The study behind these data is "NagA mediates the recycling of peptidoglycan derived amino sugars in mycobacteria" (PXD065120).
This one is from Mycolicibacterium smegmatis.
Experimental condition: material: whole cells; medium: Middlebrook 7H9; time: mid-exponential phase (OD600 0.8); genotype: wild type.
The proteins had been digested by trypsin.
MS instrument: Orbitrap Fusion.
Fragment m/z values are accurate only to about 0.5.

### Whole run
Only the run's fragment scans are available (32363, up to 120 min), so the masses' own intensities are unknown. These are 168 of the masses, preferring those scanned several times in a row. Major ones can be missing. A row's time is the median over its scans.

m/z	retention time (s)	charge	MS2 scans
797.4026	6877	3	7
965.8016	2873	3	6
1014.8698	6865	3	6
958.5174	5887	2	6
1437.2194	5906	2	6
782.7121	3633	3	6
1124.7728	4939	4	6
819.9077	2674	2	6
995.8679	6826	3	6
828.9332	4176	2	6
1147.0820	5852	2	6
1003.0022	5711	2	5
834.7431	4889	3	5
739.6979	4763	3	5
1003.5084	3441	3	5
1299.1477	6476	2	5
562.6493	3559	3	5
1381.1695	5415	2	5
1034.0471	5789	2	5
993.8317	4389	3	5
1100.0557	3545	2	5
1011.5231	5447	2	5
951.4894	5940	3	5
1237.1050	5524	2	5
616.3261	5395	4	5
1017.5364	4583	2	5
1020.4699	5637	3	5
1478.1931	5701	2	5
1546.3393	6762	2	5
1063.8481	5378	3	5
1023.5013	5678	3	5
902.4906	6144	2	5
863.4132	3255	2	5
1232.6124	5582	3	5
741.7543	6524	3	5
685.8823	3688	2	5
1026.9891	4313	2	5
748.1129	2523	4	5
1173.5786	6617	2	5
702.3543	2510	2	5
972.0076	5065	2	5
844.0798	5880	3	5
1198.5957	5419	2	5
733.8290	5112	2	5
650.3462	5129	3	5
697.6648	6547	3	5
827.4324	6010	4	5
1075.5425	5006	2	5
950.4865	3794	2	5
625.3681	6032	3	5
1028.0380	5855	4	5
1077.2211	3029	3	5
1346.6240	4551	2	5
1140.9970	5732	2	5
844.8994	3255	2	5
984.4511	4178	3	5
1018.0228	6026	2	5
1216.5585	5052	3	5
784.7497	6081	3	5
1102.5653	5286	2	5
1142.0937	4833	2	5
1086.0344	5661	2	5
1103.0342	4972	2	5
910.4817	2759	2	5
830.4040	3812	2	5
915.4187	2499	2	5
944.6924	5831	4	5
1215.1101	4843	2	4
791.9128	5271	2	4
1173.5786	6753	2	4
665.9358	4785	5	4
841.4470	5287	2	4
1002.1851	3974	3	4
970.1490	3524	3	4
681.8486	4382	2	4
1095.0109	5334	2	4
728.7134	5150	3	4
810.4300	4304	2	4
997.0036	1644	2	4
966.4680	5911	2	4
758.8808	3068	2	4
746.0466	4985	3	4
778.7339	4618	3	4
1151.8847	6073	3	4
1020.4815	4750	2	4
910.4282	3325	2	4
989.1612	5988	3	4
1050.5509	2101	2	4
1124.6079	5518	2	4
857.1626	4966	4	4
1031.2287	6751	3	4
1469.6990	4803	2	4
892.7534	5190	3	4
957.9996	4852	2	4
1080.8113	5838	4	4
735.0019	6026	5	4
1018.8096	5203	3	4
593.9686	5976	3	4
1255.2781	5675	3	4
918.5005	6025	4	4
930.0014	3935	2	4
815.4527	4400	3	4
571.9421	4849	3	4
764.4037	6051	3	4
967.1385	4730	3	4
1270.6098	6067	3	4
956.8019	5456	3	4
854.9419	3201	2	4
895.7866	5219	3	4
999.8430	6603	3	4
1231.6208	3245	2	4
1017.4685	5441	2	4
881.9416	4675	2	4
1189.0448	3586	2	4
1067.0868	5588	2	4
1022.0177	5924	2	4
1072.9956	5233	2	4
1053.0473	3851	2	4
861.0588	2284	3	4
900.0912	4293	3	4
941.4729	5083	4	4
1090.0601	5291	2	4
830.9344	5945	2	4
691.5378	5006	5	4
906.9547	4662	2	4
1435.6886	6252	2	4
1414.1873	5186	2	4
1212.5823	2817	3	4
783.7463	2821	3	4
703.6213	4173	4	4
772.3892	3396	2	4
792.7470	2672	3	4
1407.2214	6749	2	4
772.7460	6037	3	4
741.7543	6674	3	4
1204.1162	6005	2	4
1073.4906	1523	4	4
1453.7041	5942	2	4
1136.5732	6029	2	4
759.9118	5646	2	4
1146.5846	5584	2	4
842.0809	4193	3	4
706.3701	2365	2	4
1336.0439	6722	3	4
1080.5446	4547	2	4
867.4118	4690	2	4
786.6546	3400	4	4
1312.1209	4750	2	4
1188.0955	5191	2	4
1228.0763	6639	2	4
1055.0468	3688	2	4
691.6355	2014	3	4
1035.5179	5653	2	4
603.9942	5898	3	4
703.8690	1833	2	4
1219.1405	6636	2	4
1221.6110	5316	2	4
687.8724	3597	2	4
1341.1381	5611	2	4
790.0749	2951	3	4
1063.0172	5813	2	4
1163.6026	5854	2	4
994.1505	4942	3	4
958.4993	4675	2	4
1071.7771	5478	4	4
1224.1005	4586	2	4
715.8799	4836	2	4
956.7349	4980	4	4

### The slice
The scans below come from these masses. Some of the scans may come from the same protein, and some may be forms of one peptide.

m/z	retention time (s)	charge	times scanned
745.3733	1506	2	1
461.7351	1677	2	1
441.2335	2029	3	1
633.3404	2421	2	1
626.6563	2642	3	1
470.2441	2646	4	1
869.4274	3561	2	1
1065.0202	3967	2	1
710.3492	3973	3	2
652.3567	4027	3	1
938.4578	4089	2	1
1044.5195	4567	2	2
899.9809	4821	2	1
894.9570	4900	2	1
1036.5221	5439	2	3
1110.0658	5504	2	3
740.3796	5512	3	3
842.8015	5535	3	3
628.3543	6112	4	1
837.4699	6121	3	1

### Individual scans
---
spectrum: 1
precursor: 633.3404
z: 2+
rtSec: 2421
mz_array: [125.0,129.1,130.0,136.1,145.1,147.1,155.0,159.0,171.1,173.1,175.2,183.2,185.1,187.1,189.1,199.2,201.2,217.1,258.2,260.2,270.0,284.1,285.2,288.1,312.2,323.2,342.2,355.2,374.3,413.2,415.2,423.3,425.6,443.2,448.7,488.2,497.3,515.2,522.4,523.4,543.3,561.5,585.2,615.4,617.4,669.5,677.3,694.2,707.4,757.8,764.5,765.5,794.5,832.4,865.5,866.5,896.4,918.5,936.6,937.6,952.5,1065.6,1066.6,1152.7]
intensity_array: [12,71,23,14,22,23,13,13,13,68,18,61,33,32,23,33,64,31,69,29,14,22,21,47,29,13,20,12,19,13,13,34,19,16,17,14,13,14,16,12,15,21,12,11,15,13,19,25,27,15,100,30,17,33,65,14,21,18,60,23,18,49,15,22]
Candidates, best first: {"LSEATGANVYLK": "very high, 99%"}
Protein: L-threonine dehydratase (ilvA, I7FDH8)
Ions assigned: 764.5 -> y7, 129.1 -> y1-H2O, 173.1 -> a2, 865.5 -> y8, 201.2 -> b2, 183.2 -> b2-H2O, 936.6 -> y9, 1065.6 -> y10, 423.3 -> y3, 765.5 -> y7 M+1, 260.2 -> y2, 312.2 -> b3-H2O, 707.4 -> y6, 937.6 -> y9 M+1, 147.1 -> y1, 1152.7 -> y11, 918.5 -> y9-H2O, 522.4 -> y4, 1066.6 -> y10 M+1, 136.1 -> immonium Y, 866.5 -> y8 M+1

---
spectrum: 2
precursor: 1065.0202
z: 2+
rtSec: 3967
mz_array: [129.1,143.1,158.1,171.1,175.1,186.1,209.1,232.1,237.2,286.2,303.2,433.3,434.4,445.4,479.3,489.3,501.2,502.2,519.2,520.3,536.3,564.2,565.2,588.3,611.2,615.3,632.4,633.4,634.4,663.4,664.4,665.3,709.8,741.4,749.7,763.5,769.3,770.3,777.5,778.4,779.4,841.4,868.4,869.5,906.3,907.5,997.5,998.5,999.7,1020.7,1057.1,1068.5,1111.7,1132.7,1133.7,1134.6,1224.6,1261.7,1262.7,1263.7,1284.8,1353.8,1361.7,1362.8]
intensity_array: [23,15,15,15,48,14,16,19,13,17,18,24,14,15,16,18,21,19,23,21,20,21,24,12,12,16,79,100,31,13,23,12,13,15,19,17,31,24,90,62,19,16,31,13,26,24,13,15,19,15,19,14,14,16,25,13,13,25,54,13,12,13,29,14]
Candidates, best first: {"MGQSDIHVELLEPGSPTYR": "very high, 99%"}
Protein: L-threonine dehydratase (ilvA, I7FDH8)
Ions assigned: 777.5 -> y7, 632.4 -> b6, 175.1 -> y1, 769.3 -> b7, 868.4 -> b8, 906.3 -> y8, 1261.7 -> y11, 519.2 -> b5, 501.2 -> b5-H2O, 536.3 -> y4, 999.7 -> y18++, 1132.7 -> y10, 615.3 -> b6-NH3, 741.4 -> a7, 171.1 -> b2-H2O, 158.1 -> y1-NH3, 869.5 -> b8 M+1, 663.4 -> y6-NH3, 997.5 -> b9

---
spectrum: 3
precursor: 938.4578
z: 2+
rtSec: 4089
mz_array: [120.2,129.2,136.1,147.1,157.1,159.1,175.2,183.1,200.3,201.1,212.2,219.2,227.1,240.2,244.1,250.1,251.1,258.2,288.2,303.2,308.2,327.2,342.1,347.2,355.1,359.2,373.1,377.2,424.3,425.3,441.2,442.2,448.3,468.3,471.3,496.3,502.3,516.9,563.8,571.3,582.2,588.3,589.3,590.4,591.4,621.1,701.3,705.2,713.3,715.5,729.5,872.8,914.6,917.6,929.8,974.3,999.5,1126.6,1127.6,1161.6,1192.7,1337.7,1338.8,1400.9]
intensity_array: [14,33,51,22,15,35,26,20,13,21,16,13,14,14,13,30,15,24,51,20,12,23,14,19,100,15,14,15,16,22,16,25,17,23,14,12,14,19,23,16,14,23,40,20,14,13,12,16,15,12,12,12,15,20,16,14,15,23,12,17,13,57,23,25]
Candidates, best first: {"EAGFAPAAEDSTGAVVDIR": "very high, 99%"}
Protein: Helicase XPB/Ssl2 N-terminal domain-containing protein (MSMEI_5554, I7GFN0)
Ions assigned: 288.2 -> y2, 175.2 -> y1, 1400.9 -> y14, 258.2 -> b3, 201.1 -> b2, 183.1 -> b2-H2O, 917.6 -> y9, 516.9 -> y10++, 448.3 -> a5, 1161.6 -> y11, 157.1 -> y1-H2O, 377.2 -> a4, 120.2 -> immonium F, 240.2 -> b3-H2O, 502.3 -> y4, 729.5 -> y7, 715.5 -> b8

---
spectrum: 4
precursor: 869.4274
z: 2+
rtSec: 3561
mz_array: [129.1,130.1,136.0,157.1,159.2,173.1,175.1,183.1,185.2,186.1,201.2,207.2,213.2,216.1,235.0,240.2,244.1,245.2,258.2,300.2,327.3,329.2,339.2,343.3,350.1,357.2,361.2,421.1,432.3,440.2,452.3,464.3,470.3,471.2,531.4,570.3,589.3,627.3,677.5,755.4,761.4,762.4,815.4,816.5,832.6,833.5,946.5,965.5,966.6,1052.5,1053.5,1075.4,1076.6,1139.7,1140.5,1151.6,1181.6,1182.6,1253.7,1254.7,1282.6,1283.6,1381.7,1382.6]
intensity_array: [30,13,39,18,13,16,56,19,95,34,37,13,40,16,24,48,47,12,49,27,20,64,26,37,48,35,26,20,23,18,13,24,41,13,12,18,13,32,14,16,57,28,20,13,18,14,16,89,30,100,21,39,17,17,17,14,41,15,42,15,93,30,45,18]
Candidates, best first: {"ISGVVTESPLQYC[Carbamidomethyl]ER": "very high, 99%"}
Protein: L-threonine dehydratase (ilvA, I7FDH8)
Ions assigned: 1052.5 -> y8, 1282.6 -> y10, 965.5 -> y7, 329.2 -> a4, 175.1 -> y1, 258.2 -> b3, 240.2 -> b3-H2O, 1381.7 -> y11, 1181.6 -> y9, 136.0 -> immonium Y, 201.2 -> b2, 357.2 -> b4, 627.3 -> y4, 1283.6 -> y10 M+1, 966.6 -> y7 M+1, 339.2 -> b4-H2O, 464.3 -> y3, 1053.5 -> y8 M+1, 183.1 -> b2-H2O, 157.1 -> y1-H2O, 1382.6 -> y11 M+1, 173.1 -> a2, 755.4 -> y5 or b8-H2O, 1182.6 -> y9 M+1

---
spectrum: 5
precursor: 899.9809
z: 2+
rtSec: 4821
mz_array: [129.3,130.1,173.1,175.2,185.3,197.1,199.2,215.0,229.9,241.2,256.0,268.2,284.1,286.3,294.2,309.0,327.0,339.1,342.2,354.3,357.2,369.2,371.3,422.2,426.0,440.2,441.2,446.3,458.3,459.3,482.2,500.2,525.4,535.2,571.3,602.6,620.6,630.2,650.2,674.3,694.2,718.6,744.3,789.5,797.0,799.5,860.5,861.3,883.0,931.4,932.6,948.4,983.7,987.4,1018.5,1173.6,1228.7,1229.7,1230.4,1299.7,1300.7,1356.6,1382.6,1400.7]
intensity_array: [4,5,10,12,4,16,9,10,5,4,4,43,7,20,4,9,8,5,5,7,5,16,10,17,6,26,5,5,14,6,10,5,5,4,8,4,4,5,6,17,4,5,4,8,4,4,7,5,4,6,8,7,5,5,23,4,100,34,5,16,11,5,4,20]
Candidates, best first: {"ITALTAPLSAADIDEAAR": "very high, 99%"}
Protein: L-threonine dehydratase (ilvA, I7FDH8)
Ions assigned: 1228.7 -> y12, 268.2 -> b3-H2O, 1229.7 -> y12 M+1, 1018.5 -> y10, 286.3 -> b3, 1400.7 -> y14, 674.3 -> y6, 197.1 -> b2-H2O, 1299.7 -> y13, 175.2 -> y1, 1300.7 -> y13 M+1, 371.3 -> a4, 215.0 -> b2, 571.3 -> b6, 789.5 -> y7, 860.5 -> y8, 931.4 -> y9, 446.3 -> y4, 500.2 -> b5

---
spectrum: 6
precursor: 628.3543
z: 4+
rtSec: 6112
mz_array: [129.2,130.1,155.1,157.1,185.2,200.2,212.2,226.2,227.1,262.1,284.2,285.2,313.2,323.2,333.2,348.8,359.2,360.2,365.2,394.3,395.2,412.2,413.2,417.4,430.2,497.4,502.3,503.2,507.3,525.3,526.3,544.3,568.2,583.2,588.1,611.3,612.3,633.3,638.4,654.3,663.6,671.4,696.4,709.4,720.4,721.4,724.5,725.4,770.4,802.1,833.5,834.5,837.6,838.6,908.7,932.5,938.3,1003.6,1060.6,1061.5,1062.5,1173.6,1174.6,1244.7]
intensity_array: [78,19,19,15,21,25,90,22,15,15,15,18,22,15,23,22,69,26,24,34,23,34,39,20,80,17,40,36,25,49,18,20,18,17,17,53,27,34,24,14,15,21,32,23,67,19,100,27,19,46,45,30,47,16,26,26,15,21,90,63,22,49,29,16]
Candidates, best first: {"AKPGASVLIAPNFAIGAVLSMHFAK": "very high, 99%"}
Protein: 4-hydroxy-tetrahydrodipicolinate reductase (dapB, A0QVR3)
Ions assigned: 724.5 -> b8, 1060.6 -> y10, 129.2 -> y1-H2O, 720.4 -> y6, 1061.5 -> y10 M+1, 611.3 -> b7, 1173.6 -> y11, 837.6 -> y16++ or b9, 802.1 -> y15++, 833.5 -> y7, 502.3 -> y4, 633.3 -> y5, 696.4 -> y13++ or y20+++, 834.5 -> y7 M+1, 1174.6 -> y11 M+1, 612.3 -> b7 M+1, 725.4 -> b8 M+1, 932.5 -> y8, 908.7 -> b10, 200.2 -> b2, 365.2 -> y3, 1003.6 -> y9, 417.4 -> y7++, 721.4 -> y6 M+1, 1244.7 -> y12

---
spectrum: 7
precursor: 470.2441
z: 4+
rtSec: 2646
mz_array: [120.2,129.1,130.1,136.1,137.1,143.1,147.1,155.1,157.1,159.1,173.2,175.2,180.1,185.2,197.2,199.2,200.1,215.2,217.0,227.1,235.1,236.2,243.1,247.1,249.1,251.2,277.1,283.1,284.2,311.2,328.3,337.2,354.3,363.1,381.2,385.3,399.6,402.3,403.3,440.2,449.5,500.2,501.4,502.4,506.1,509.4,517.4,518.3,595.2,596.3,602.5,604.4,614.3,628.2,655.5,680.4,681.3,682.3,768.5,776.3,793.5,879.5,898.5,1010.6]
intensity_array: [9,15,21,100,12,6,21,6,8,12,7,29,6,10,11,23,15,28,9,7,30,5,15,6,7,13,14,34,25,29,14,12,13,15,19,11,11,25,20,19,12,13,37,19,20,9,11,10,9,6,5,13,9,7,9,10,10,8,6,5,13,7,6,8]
Candidates, best first: {"YFESVEIIELHHPHK": "very high, 99%"}
Protein: 4-hydroxy-tetrahydrodipicolinate reductase (dapB, A0QVR3)
Ions assigned: 136.1 -> immonium Y, 501.4 -> y4-NH3, 283.1 -> a2, 311.2 -> b2, 284.2 -> y2, 130.1 -> y1-NH3, 147.1 -> y1, 506.1 -> y8++, 381.2 -> y3, 440.2 -> b3, 129.1 -> y1-H2O, 328.3 -> y5++, 500.2 -> b12+++ or y4-H2O, 449.5 -> y7++, 518.3 -> y4, 681.3 -> b11++, 120.2 -> immonium F, 655.5 -> y5, 1010.6 -> y8, 879.5 -> y7-H2O, 768.5 -> y6

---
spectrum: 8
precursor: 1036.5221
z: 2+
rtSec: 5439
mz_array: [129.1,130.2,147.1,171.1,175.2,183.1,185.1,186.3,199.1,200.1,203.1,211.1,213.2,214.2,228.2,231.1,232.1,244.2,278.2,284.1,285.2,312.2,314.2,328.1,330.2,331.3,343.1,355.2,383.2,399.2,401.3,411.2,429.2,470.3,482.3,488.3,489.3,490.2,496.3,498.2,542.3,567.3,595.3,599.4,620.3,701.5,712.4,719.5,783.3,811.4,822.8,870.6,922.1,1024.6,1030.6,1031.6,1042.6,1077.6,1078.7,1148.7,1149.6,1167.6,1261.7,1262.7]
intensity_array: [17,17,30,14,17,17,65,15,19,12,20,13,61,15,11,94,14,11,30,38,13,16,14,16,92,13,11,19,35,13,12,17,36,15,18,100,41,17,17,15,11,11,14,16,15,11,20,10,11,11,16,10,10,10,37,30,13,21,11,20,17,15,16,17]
Candidates, best first: {"TEVVIDFTHPDVVMDNLK": "very high, 99%"}
Protein: 4-hydroxy-tetrahydrodipicolinate reductase (dapB, A0QVR3)
Ions assigned: 231.1 -> b2, 330.2 -> b3, 213.2 -> b2-H2O, 489.3 -> y4, 1030.6 -> y9, 429.2 -> b4, 1031.6 -> y9 M+1, 147.1 -> y1, 203.1 -> a2, 490.2 -> y4 M+1, 411.2 -> b4-H2O, 129.1 -> y1-H2O, 312.2 -> b3-H2O, 1167.6 -> y10, 620.3 -> y5, 1042.6 -> b9, 401.3 -> a4, 542.3 -> b5, 1024.6 -> b9-H2O, 719.5 -> y6

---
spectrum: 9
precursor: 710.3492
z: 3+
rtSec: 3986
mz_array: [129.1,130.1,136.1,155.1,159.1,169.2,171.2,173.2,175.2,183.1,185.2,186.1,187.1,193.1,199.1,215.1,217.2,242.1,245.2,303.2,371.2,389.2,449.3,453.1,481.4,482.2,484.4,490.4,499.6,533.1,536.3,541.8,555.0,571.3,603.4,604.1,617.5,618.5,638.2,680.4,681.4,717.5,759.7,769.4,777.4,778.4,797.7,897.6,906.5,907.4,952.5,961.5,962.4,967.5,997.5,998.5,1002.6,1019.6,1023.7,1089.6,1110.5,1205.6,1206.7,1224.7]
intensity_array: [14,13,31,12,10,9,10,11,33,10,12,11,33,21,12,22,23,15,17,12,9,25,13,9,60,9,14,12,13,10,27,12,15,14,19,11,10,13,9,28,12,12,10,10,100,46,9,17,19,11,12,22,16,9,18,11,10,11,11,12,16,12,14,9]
Same neutral mass as scan 2, at another charge and at about the same time. Recurring here: that scan's b7, b9, y1, y4, y7 and y8.
Candidates, best first: {"MGQSDIHVELLEPGSPTYR": "very high, 99%"}
Protein: L-threonine dehydratase (ilvA, I7FDH8)
Ions assigned: 777.4 -> y7, 778.4 -> y7 M+1, 175.2 -> y1, 136.1 -> immonium Y, 680.4 -> y6, 536.3 -> y4, 389.2 -> y7++, 906.5 -> y8, 603.4 -> b11-H2O++, 997.5 -> b9, 1110.5 -> b10, 499.6 -> b9++, 1205.6 -> b11-H2O, 490.4 -> b9-H2O++, 681.4 -> y6 M+1, 1019.6 -> y9, 998.5 -> b9 M+1, 907.4 -> y8 M+1, 769.4 -> b7, 171.2 -> b2-H2O, 797.7 -> b15++ or y14-NH3++

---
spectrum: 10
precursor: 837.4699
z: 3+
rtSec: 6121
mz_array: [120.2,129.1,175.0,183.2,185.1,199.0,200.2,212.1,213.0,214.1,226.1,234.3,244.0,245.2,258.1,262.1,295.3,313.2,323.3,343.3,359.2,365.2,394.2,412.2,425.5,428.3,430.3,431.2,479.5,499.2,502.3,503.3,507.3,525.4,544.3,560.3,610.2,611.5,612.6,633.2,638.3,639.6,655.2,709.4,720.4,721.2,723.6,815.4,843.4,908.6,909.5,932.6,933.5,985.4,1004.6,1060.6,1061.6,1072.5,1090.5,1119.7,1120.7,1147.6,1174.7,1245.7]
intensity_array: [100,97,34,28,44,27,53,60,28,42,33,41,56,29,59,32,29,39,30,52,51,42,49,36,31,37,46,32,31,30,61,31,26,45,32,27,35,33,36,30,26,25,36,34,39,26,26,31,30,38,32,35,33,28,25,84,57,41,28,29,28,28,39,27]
The same neutral mass as scan 6, at another charge and at about the same time. Recurring here: that scan's b2, b7, b10, y3, y4, y6, y8 and y10.
Candidates, best first: {"AKPGASVLIAPNFAIGAVLSMHFAK": "very high, 99%"}
Protein: 4-hydroxy-tetrahydrodipicolinate reductase (dapB, A0QVR3)
Ions assigned: 120.2 -> immonium F, 129.1 -> y1-H2O, 1060.6 -> y10, 502.3 -> y4, 1061.6 -> y10 M+1, 200.2 -> b2, 365.2 -> y3, 720.4 -> y6, 908.6 -> b10, 932.6 -> y8, 611.5 -> b7, 1119.7 -> b12, 183.2 -> y3++ or b2-NH3, 560.3 -> b12++

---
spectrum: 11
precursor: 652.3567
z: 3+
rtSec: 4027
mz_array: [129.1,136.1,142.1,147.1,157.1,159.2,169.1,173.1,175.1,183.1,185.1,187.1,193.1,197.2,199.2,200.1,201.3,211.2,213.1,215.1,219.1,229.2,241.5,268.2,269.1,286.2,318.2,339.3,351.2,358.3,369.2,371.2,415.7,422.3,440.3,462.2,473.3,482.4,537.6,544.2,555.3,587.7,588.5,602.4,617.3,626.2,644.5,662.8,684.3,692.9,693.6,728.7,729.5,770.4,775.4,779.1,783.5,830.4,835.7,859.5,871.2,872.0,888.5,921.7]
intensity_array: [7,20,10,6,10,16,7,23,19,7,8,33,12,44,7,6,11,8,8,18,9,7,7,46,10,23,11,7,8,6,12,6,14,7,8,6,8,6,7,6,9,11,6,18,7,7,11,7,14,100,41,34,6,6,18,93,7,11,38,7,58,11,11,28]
Against scan 5, the neutral mass is about 156.10 Da heavier. Recurring here: scan 5's b2, b3 and y1. Moved by the same mass: that scan's y4 to 602.4 (y5 here), y6 to 830.4 (y7 here).
Candidates, best first: {"ITALTAPLSAADIDEAARR": "very high, 99%"}
Protein: L-threonine dehydratase (ilvA, I7FDH8)
Ions assigned: 692.9 -> y13++, 779.1 -> y15++, 871.2 -> y17++, 268.2 -> b3-H2O, 197.2 -> b2-H2O, 835.7 -> y16++, 728.7 -> y14++, 187.1 -> a2, 921.7 -> y18++, 286.2 -> b3, 175.1 -> y1, 602.4 -> y5, 215.1 -> b2, 415.7 -> y7++, 830.4 -> y7, 587.7 -> y11++, 644.5 -> y12++, 157.1 -> y1-H2O, 473.3 -> y4, 544.2 -> y10++, 371.2 -> a4

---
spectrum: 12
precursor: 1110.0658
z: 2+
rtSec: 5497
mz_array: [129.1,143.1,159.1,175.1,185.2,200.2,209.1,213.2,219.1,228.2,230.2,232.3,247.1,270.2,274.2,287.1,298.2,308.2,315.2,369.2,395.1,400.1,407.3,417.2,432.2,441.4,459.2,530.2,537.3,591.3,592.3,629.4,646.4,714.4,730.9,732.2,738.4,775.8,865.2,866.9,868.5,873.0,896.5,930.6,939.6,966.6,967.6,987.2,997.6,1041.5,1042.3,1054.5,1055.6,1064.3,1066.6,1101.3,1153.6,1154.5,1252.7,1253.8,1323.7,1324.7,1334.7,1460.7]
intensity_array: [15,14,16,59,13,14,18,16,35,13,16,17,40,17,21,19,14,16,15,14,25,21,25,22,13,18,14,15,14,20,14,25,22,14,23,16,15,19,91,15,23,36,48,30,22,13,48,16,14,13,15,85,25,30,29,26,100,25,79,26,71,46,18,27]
Candidates, best first: {"FVIDNGIHAVVGTTGFTWER": "very high, 99%"}
Protein: 4-hydroxy-tetrahydrodipicolinate reductase (dapB, A0QVR3)
Ions assigned: 1153.6 -> y10, 1054.5 -> y9, 1252.7 -> y11, 1323.7 -> y12, 175.1 -> y1, 896.5 -> y7 or b8, 967.6 -> b9, 1324.7 -> y12 M+1, 247.1 -> b2, 873.0 -> y16++, 219.1 -> a2, 930.6 -> y17++, 1066.6 -> b10, 1460.7 -> y13, 1253.8 -> y11 M+1, 1101.3 -> prec-H2O++, 1055.6 -> y9 M+1, 1154.5 -> y10 M+1, 629.4 -> b6-NH3, 730.9 -> y13++, 868.5 -> a8, 939.6 -> a9, 646.4 -> b6, 591.3 -> y4, 287.1 -> y2-NH3, 159.1 -> immonium W, 987.2 -> y18++, 738.4 -> y5, 997.6 -> y8

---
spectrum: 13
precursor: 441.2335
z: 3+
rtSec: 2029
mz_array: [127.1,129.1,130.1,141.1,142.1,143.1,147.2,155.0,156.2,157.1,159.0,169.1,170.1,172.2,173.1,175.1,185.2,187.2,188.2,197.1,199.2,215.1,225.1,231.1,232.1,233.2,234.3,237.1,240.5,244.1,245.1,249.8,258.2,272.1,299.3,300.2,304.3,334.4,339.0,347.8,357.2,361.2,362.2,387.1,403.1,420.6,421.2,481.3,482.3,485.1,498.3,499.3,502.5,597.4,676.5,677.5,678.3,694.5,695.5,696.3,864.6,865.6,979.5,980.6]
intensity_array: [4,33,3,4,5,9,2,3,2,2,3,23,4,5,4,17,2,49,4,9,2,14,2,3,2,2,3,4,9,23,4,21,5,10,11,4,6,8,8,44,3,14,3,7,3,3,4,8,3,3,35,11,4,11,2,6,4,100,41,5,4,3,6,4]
Candidates, best first: {"GADVDGIPVHSVR": "very high, 99%"}
Protein: 4-hydroxy-tetrahydrodipicolinate reductase (dapB, A0QVR3)
Ions assigned: 694.5 -> y6, 347.8 -> y6++, 695.5 -> y6 M+1, 498.3 -> y4, 129.1 -> b2, 244.1 -> b3, 175.1 -> y1, 361.2 -> y3, 597.4 -> y5 or y11++, 499.3 -> y4 M+1, 299.3 -> y5++, 979.5 -> y9, 258.2 -> b6++, 980.6 -> y9 M+1, 864.6 -> y8, 362.2 -> y3 M+1, 865.6 -> y8 M+1, 157.1 -> y1-H2O

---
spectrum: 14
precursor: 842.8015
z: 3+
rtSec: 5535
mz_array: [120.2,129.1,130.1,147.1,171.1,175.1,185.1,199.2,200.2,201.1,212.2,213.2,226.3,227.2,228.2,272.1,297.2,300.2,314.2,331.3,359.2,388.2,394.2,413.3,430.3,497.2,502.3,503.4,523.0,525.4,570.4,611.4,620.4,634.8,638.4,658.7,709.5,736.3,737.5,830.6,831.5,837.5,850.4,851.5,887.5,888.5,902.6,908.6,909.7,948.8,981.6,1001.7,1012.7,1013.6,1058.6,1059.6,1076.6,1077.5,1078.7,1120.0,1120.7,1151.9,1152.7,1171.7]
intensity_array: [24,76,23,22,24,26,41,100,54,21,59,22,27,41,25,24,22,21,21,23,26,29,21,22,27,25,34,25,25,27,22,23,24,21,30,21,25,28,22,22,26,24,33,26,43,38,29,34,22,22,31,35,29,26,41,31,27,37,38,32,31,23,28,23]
Relative to scan 6, the neutral mass is about 15.99 Da heavier. Recurring here: scan 6's b7, b10 and y4. Shifted by that mass: scan 6's y6 to 736.3, y10 to 1076.6.
Candidates, best first: {"AKPGASVLIAPNFAIGAVLSM[Oxidation]HFAK": "very high, 99%"}
Protein: 4-hydroxy-tetrahydrodipicolinate reductase (dapB, A0QVR3)
Ions assigned: 129.1 -> y1-H2O, 1058.6 -> y10-H2O, 502.3 -> y4, 908.6 -> b10, 1059.6 -> y10-H2O M+1, 736.3 -> y6, 1076.6 -> y10, 837.5 -> b9, 120.2 -> immonium F, 1171.7 -> y11-H2O, 611.4 -> b7, 147.1 -> y1, 909.7 -> b10 M+1, 830.6 -> b18-H2O++, 297.2 -> b3

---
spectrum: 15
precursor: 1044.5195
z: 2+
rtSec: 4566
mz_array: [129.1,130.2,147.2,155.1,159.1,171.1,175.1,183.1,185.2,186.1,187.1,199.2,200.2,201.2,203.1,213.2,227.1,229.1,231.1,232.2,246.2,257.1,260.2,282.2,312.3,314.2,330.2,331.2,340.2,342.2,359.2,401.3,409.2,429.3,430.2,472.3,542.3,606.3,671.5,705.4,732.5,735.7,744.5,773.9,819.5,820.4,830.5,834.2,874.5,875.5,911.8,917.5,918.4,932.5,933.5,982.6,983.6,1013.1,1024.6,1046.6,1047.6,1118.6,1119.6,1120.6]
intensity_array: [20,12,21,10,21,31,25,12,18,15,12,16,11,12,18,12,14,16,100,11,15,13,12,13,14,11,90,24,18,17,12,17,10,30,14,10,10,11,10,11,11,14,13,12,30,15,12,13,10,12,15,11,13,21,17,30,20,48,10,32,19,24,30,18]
Relative to scan 8, this peptide measures about 15.99 Da heavier. Shared peaks include that scan's b2, b3, b4, b5 and y1. Moved by the same mass: that scan's y9 to 1046.6.
Candidates, best first: {"TEVVIDFTHPDVVM[Oxidation]DNLK": "very high, 99%"}
Protein: 4-hydroxy-tetrahydrodipicolinate reductase (dapB, A0QVR3)
Ions assigned: 231.1 -> b2, 330.2 -> b3, 1046.6 -> y9, 429.3 -> b4, 147.2 -> y1, 932.5 -> y8-NH3, 129.1 -> y1-H2O, 1047.6 -> y9 M+1, 203.1 -> a2, 401.3 -> a4, 312.3 -> b3-H2O, 213.2 -> b2-H2O, 830.5 -> y14++, 260.2 -> y2, 773.9 -> y13++, 542.3 -> b5, 472.3 -> y4-NH3, 1024.6 -> b9-H2O

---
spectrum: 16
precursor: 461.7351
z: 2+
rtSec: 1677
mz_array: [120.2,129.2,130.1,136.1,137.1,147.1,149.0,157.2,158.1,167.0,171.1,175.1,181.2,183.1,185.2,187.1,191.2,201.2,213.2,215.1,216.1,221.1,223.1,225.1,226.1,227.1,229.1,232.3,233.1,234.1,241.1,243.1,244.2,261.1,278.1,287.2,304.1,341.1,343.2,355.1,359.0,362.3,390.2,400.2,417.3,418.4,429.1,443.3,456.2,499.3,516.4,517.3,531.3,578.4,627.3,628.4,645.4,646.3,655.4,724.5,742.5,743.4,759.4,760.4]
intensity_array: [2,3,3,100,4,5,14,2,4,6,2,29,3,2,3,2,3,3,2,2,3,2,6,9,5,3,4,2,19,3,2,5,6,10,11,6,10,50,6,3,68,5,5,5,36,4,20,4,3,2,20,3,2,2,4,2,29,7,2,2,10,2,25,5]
Candidates, best first: {"YNEVLER": "very high, 99%"}
Protein: L-threonine dehydratase (ilvA, I7FDH8)
Ions assigned: 417.3 -> y3, 645.4 -> y5, 175.1 -> y1, 759.4 -> y6, 516.4 -> y4, 278.1 -> b2, 261.1 -> b2-NH3, 742.5 -> y6-NH3, 304.1 -> y2, 646.3 -> y5 M+1, 287.2 -> y2-NH3, 390.2 -> b3-NH3, 400.2 -> y3-NH3, 760.4 -> y6 M+1, 627.3 -> y5-H2O, 418.4 -> y3 M+1, 158.1 -> y1-NH3, 517.3 -> y4 M+1, 157.2 -> y1-H2O, 743.4 -> y6-NH3 M+1, 499.3 -> y4-NH3

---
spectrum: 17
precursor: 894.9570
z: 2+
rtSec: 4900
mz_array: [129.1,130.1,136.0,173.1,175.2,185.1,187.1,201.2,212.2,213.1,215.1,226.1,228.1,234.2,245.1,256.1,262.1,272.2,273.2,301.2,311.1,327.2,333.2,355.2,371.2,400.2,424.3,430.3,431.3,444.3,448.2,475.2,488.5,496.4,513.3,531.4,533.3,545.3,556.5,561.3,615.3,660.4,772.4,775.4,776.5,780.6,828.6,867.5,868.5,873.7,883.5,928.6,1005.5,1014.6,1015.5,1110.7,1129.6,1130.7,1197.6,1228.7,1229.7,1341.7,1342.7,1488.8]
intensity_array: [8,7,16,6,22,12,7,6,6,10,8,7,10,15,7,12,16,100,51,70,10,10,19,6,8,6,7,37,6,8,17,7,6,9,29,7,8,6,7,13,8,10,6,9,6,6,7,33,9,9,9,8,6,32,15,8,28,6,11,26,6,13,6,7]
Candidates, best first: {"HYFLVDFPQEPGALR": "very high, 99%"}
Protein: L-threonine dehydratase (ilvA, I7FDH8)
Ions assigned: 301.2 -> b2, 430.3 -> b3-H2O, 867.5 -> y8, 1014.6 -> y9, 513.3 -> y5, 1129.6 -> y10, 1228.7 -> y11, 175.2 -> y1, 448.2 -> b3, 136.0 -> immonium Y, 1015.5 -> y9 M+1, 1341.7 -> y12, 561.3 -> b4, 660.4 -> b5, 496.4 -> y5-NH3, 868.5 -> y8 M+1, 775.4 -> b6, 533.3 -> a4, 1488.8 -> y13, 556.5 -> y10-H2O++, 431.3 -> b3-H2O M+1, 1229.7 -> y11 M+1, 1342.7 -> y12 M+1

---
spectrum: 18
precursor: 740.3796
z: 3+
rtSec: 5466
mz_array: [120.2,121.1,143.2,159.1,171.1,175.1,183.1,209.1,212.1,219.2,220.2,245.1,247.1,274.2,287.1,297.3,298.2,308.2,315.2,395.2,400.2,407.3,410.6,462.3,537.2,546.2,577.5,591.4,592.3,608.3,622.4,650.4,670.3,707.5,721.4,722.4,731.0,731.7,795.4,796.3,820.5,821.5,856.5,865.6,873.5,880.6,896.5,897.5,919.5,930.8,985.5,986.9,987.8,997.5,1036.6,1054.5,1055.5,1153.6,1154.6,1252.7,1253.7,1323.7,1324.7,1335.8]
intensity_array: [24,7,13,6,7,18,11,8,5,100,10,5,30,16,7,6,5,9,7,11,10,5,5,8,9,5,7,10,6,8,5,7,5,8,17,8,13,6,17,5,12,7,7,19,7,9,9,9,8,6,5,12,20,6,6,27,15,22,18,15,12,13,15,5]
Same neutral mass as scan 12, in a different charge state. The peaks in common include scan 12's y4, y8, y9, y10, y11, y13++, y17++ and y18++.
Candidates, best first: {"FVIDNGIHAVVGTTGFTWER": "very high, 99%"}
Protein: 4-hydroxy-tetrahydrodipicolinate reductase (dapB, A0QVR3)
Ions assigned: 219.2 -> a2, 247.1 -> b2, 1054.5 -> y9, 1153.6 -> y10, 865.6 -> b17++, 175.1 -> y1, 1154.6 -> y10 M+1, 795.4 -> y6, 721.4 -> y5-NH3, 1252.7 -> y11, 1055.5 -> y9 M+1, 1323.7 -> y12 or b13, 731.0 -> y13++, 986.9 -> y18++, 1253.7 -> y11 M+1, 591.4 -> y4, 896.5 -> b8 or y7, 722.4 -> y5-NH3 M+1, 856.5 -> b17-H2O++, 287.1 -> y2-NH3, 577.5 -> y10++, 997.5 -> y8, 159.1 -> immonium W, 930.8 -> y17++, 796.3 -> y6 M+1

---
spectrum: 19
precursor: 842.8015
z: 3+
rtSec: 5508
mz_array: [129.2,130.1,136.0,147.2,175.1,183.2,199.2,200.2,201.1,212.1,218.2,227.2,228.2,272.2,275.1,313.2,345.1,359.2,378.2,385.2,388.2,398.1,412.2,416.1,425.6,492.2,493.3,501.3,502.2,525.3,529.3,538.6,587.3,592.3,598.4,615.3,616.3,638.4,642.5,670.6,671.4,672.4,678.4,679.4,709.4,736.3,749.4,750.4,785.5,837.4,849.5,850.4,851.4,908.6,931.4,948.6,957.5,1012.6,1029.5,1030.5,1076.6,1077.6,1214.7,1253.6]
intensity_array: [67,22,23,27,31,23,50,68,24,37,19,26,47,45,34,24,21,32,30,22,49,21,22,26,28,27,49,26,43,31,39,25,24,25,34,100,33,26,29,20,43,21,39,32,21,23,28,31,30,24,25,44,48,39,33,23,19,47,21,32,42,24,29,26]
The same precursor as scan 14 and at about the same time. Shared peaks include scan 14's b9, b10, y1, y4, y6 and y10.
Candidates, best first: {"AKPGASVLIAPNFAIGAVLSM[Oxidation]HFAK": "very high, 99%"}
Protein: 4-hydroxy-tetrahydrodipicolinate reductase (dapB, A0QVR3)
Ions assigned: 200.2 -> b2, 129.2 -> y1-H2O, 502.2 -> y4, 1076.6 -> y10, 908.6 -> b10, 147.2 -> y1, 849.5 -> y7, 837.4 -> b9, 1077.6 -> y10 M+1, 183.2 -> b2-NH3 or y3++, 736.3 -> y6, 948.6 -> y8, 218.2 -> y2

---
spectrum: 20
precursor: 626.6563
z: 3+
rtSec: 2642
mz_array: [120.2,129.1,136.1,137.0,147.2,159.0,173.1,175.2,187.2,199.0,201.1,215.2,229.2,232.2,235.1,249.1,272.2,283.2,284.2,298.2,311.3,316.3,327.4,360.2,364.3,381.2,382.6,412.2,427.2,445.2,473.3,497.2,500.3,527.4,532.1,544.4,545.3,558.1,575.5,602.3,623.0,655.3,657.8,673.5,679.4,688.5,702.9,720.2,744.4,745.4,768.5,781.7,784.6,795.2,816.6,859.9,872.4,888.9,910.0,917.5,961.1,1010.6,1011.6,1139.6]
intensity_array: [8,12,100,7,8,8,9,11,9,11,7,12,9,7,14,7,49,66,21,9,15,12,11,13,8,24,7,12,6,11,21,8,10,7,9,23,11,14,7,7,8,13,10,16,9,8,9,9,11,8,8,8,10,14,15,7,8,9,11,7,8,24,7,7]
The same neutral mass as scan 7, in a different charge state and at about the same time. The peaks in common include scan 7's b2, y1, y2, y3, y5, y6 and y8.
Candidates, best first: {"YFESVEIIELHHPHK": "very high, 99%"}
Protein: 4-hydroxy-tetrahydrodipicolinate reductase (dapB, A0QVR3)
Ions assigned: 136.1 -> immonium Y, 283.2 -> a2, 1010.6 -> y8, 381.2 -> y3, 284.2 -> y2, 311.3 -> b2, 655.3 -> y5, 412.2 -> a3, 129.1 -> y1-H2O, 784.6 -> y13++, 500.3 -> y4-H2O or b12+++, 720.2 -> y12++, 120.2 -> immonium F, 768.5 -> y6, 147.2 -> y1, 364.3 -> y3-NH3, 527.4 -> b4, 1011.6 -> y8 M+1

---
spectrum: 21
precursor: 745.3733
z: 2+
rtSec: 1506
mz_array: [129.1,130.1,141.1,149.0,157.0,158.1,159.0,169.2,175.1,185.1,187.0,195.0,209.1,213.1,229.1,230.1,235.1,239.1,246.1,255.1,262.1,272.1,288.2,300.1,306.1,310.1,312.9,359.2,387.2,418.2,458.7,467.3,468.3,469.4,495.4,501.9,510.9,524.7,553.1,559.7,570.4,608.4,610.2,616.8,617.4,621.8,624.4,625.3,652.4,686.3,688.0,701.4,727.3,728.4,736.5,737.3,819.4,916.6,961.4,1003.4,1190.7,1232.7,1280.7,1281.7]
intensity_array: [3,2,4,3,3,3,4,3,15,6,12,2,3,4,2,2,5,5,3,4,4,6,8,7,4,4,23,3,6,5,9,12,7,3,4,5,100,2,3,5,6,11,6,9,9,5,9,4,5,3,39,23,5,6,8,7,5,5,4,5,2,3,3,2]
Candidates, best first: {"DAAPDSPPDRPVPR": "very high, 99%"}
Protein: Helicase XPB/Ssl2 N-terminal domain-containing protein (MSMEI_5554, I7GFN0)
Ions assigned: 510.9 -> y9++, 688.0 -> y13++, 175.1 -> y1, 187.0 -> b2, 467.3 -> y8++, 616.8 -> y11++, 458.7 -> y8-H2O++ or y8-NH3++, 624.4 -> y5, 736.5 -> prec-H2O++, 468.3 -> y4, 272.1 -> y2, 652.4 -> y12++, 916.6 -> y8-NH3, 1003.4 -> y9-NH3, 819.4 -> y7-NH3, 159.0 -> a2, 625.3 -> y5 M+1, 255.1 -> y2-NH3, 158.1 -> y1-NH3, 1232.7 -> y11, 169.2 -> b2-H2O, 469.4 -> y4 M+1, 157.0 -> y1-H2O

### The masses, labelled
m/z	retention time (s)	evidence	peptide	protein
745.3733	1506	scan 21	DAAPDSPPDRPVPR	Helicase XPB/Ssl2 N-terminal domain-containing protein (I7GFN0)
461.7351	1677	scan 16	YNEVLER	ilvA
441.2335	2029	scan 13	GADVDGIPVHSVR	dapB
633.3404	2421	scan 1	LSEATGANVYLK	ilvA
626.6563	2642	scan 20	YFESVEIIELHHPHK	dapB
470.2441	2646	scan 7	YFESVEIIELHHPHK	dapB
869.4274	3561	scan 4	ISGVVTESPLQYC[Carbamidomethyl]ER	ilvA
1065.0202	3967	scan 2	MGQSDIHVELLEPGSPTYR	ilvA
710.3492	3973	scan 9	MGQSDIHVELLEPGSPTYR	ilvA
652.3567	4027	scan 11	ITALTAPLSAADIDEAARR	ilvA
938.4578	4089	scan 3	EAGFAPAAEDSTGAVVDIR	Helicase XPB/Ssl2 N-terminal domain-containing protein (I7GFN0)
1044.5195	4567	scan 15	TEVVIDFTHPDVVM[Oxidation]DNLK	dapB
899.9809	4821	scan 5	ITALTAPLSAADIDEAAR	ilvA
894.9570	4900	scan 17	HYFLVDFPQEPGALR	ilvA
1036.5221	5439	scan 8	TEVVIDFTHPDVVMDNLK	dapB
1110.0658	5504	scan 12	FVIDNGIHAVVGTTGFTWER	dapB
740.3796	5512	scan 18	FVIDNGIHAVVGTTGFTWER	dapB
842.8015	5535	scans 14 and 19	AKPGASVLIAPNFAIGAVLSM[Oxidation]HFAK	dapB
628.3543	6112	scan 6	AKPGASVLIAPNFAIGAVLSMHFAK	dapB
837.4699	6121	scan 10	AKPGASVLIAPNFAIGAVLSMHFAK	dapB

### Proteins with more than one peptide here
- Scans 1, 2, 4, 5, 9, 11, 16 and 17: 7 peptides of L-threonine dehydratase (ilvA, I7FDH8). These scans cover residues 11-56, 332-338, 347-361 and 409-427 of its 430 residues.
- Scans 3 and 21: 2 peptides of Helicase XPB/Ssl2 N-terminal domain-containing protein (MSMEI_5554, I7GFN0). These scans cover residues 176-189 and 615-633 of its 751 residues.
- Scans 6, 7, 8, 10, 12, 13, 14, 15, 18, 19 and 20: 5 peptides of 4-hydroxy-tetrahydrodipicolinate reductase (dapB, A0QVR3). These scans cover residues 46-83, 93-117, 122-136 and 174-186 of its 245 residues.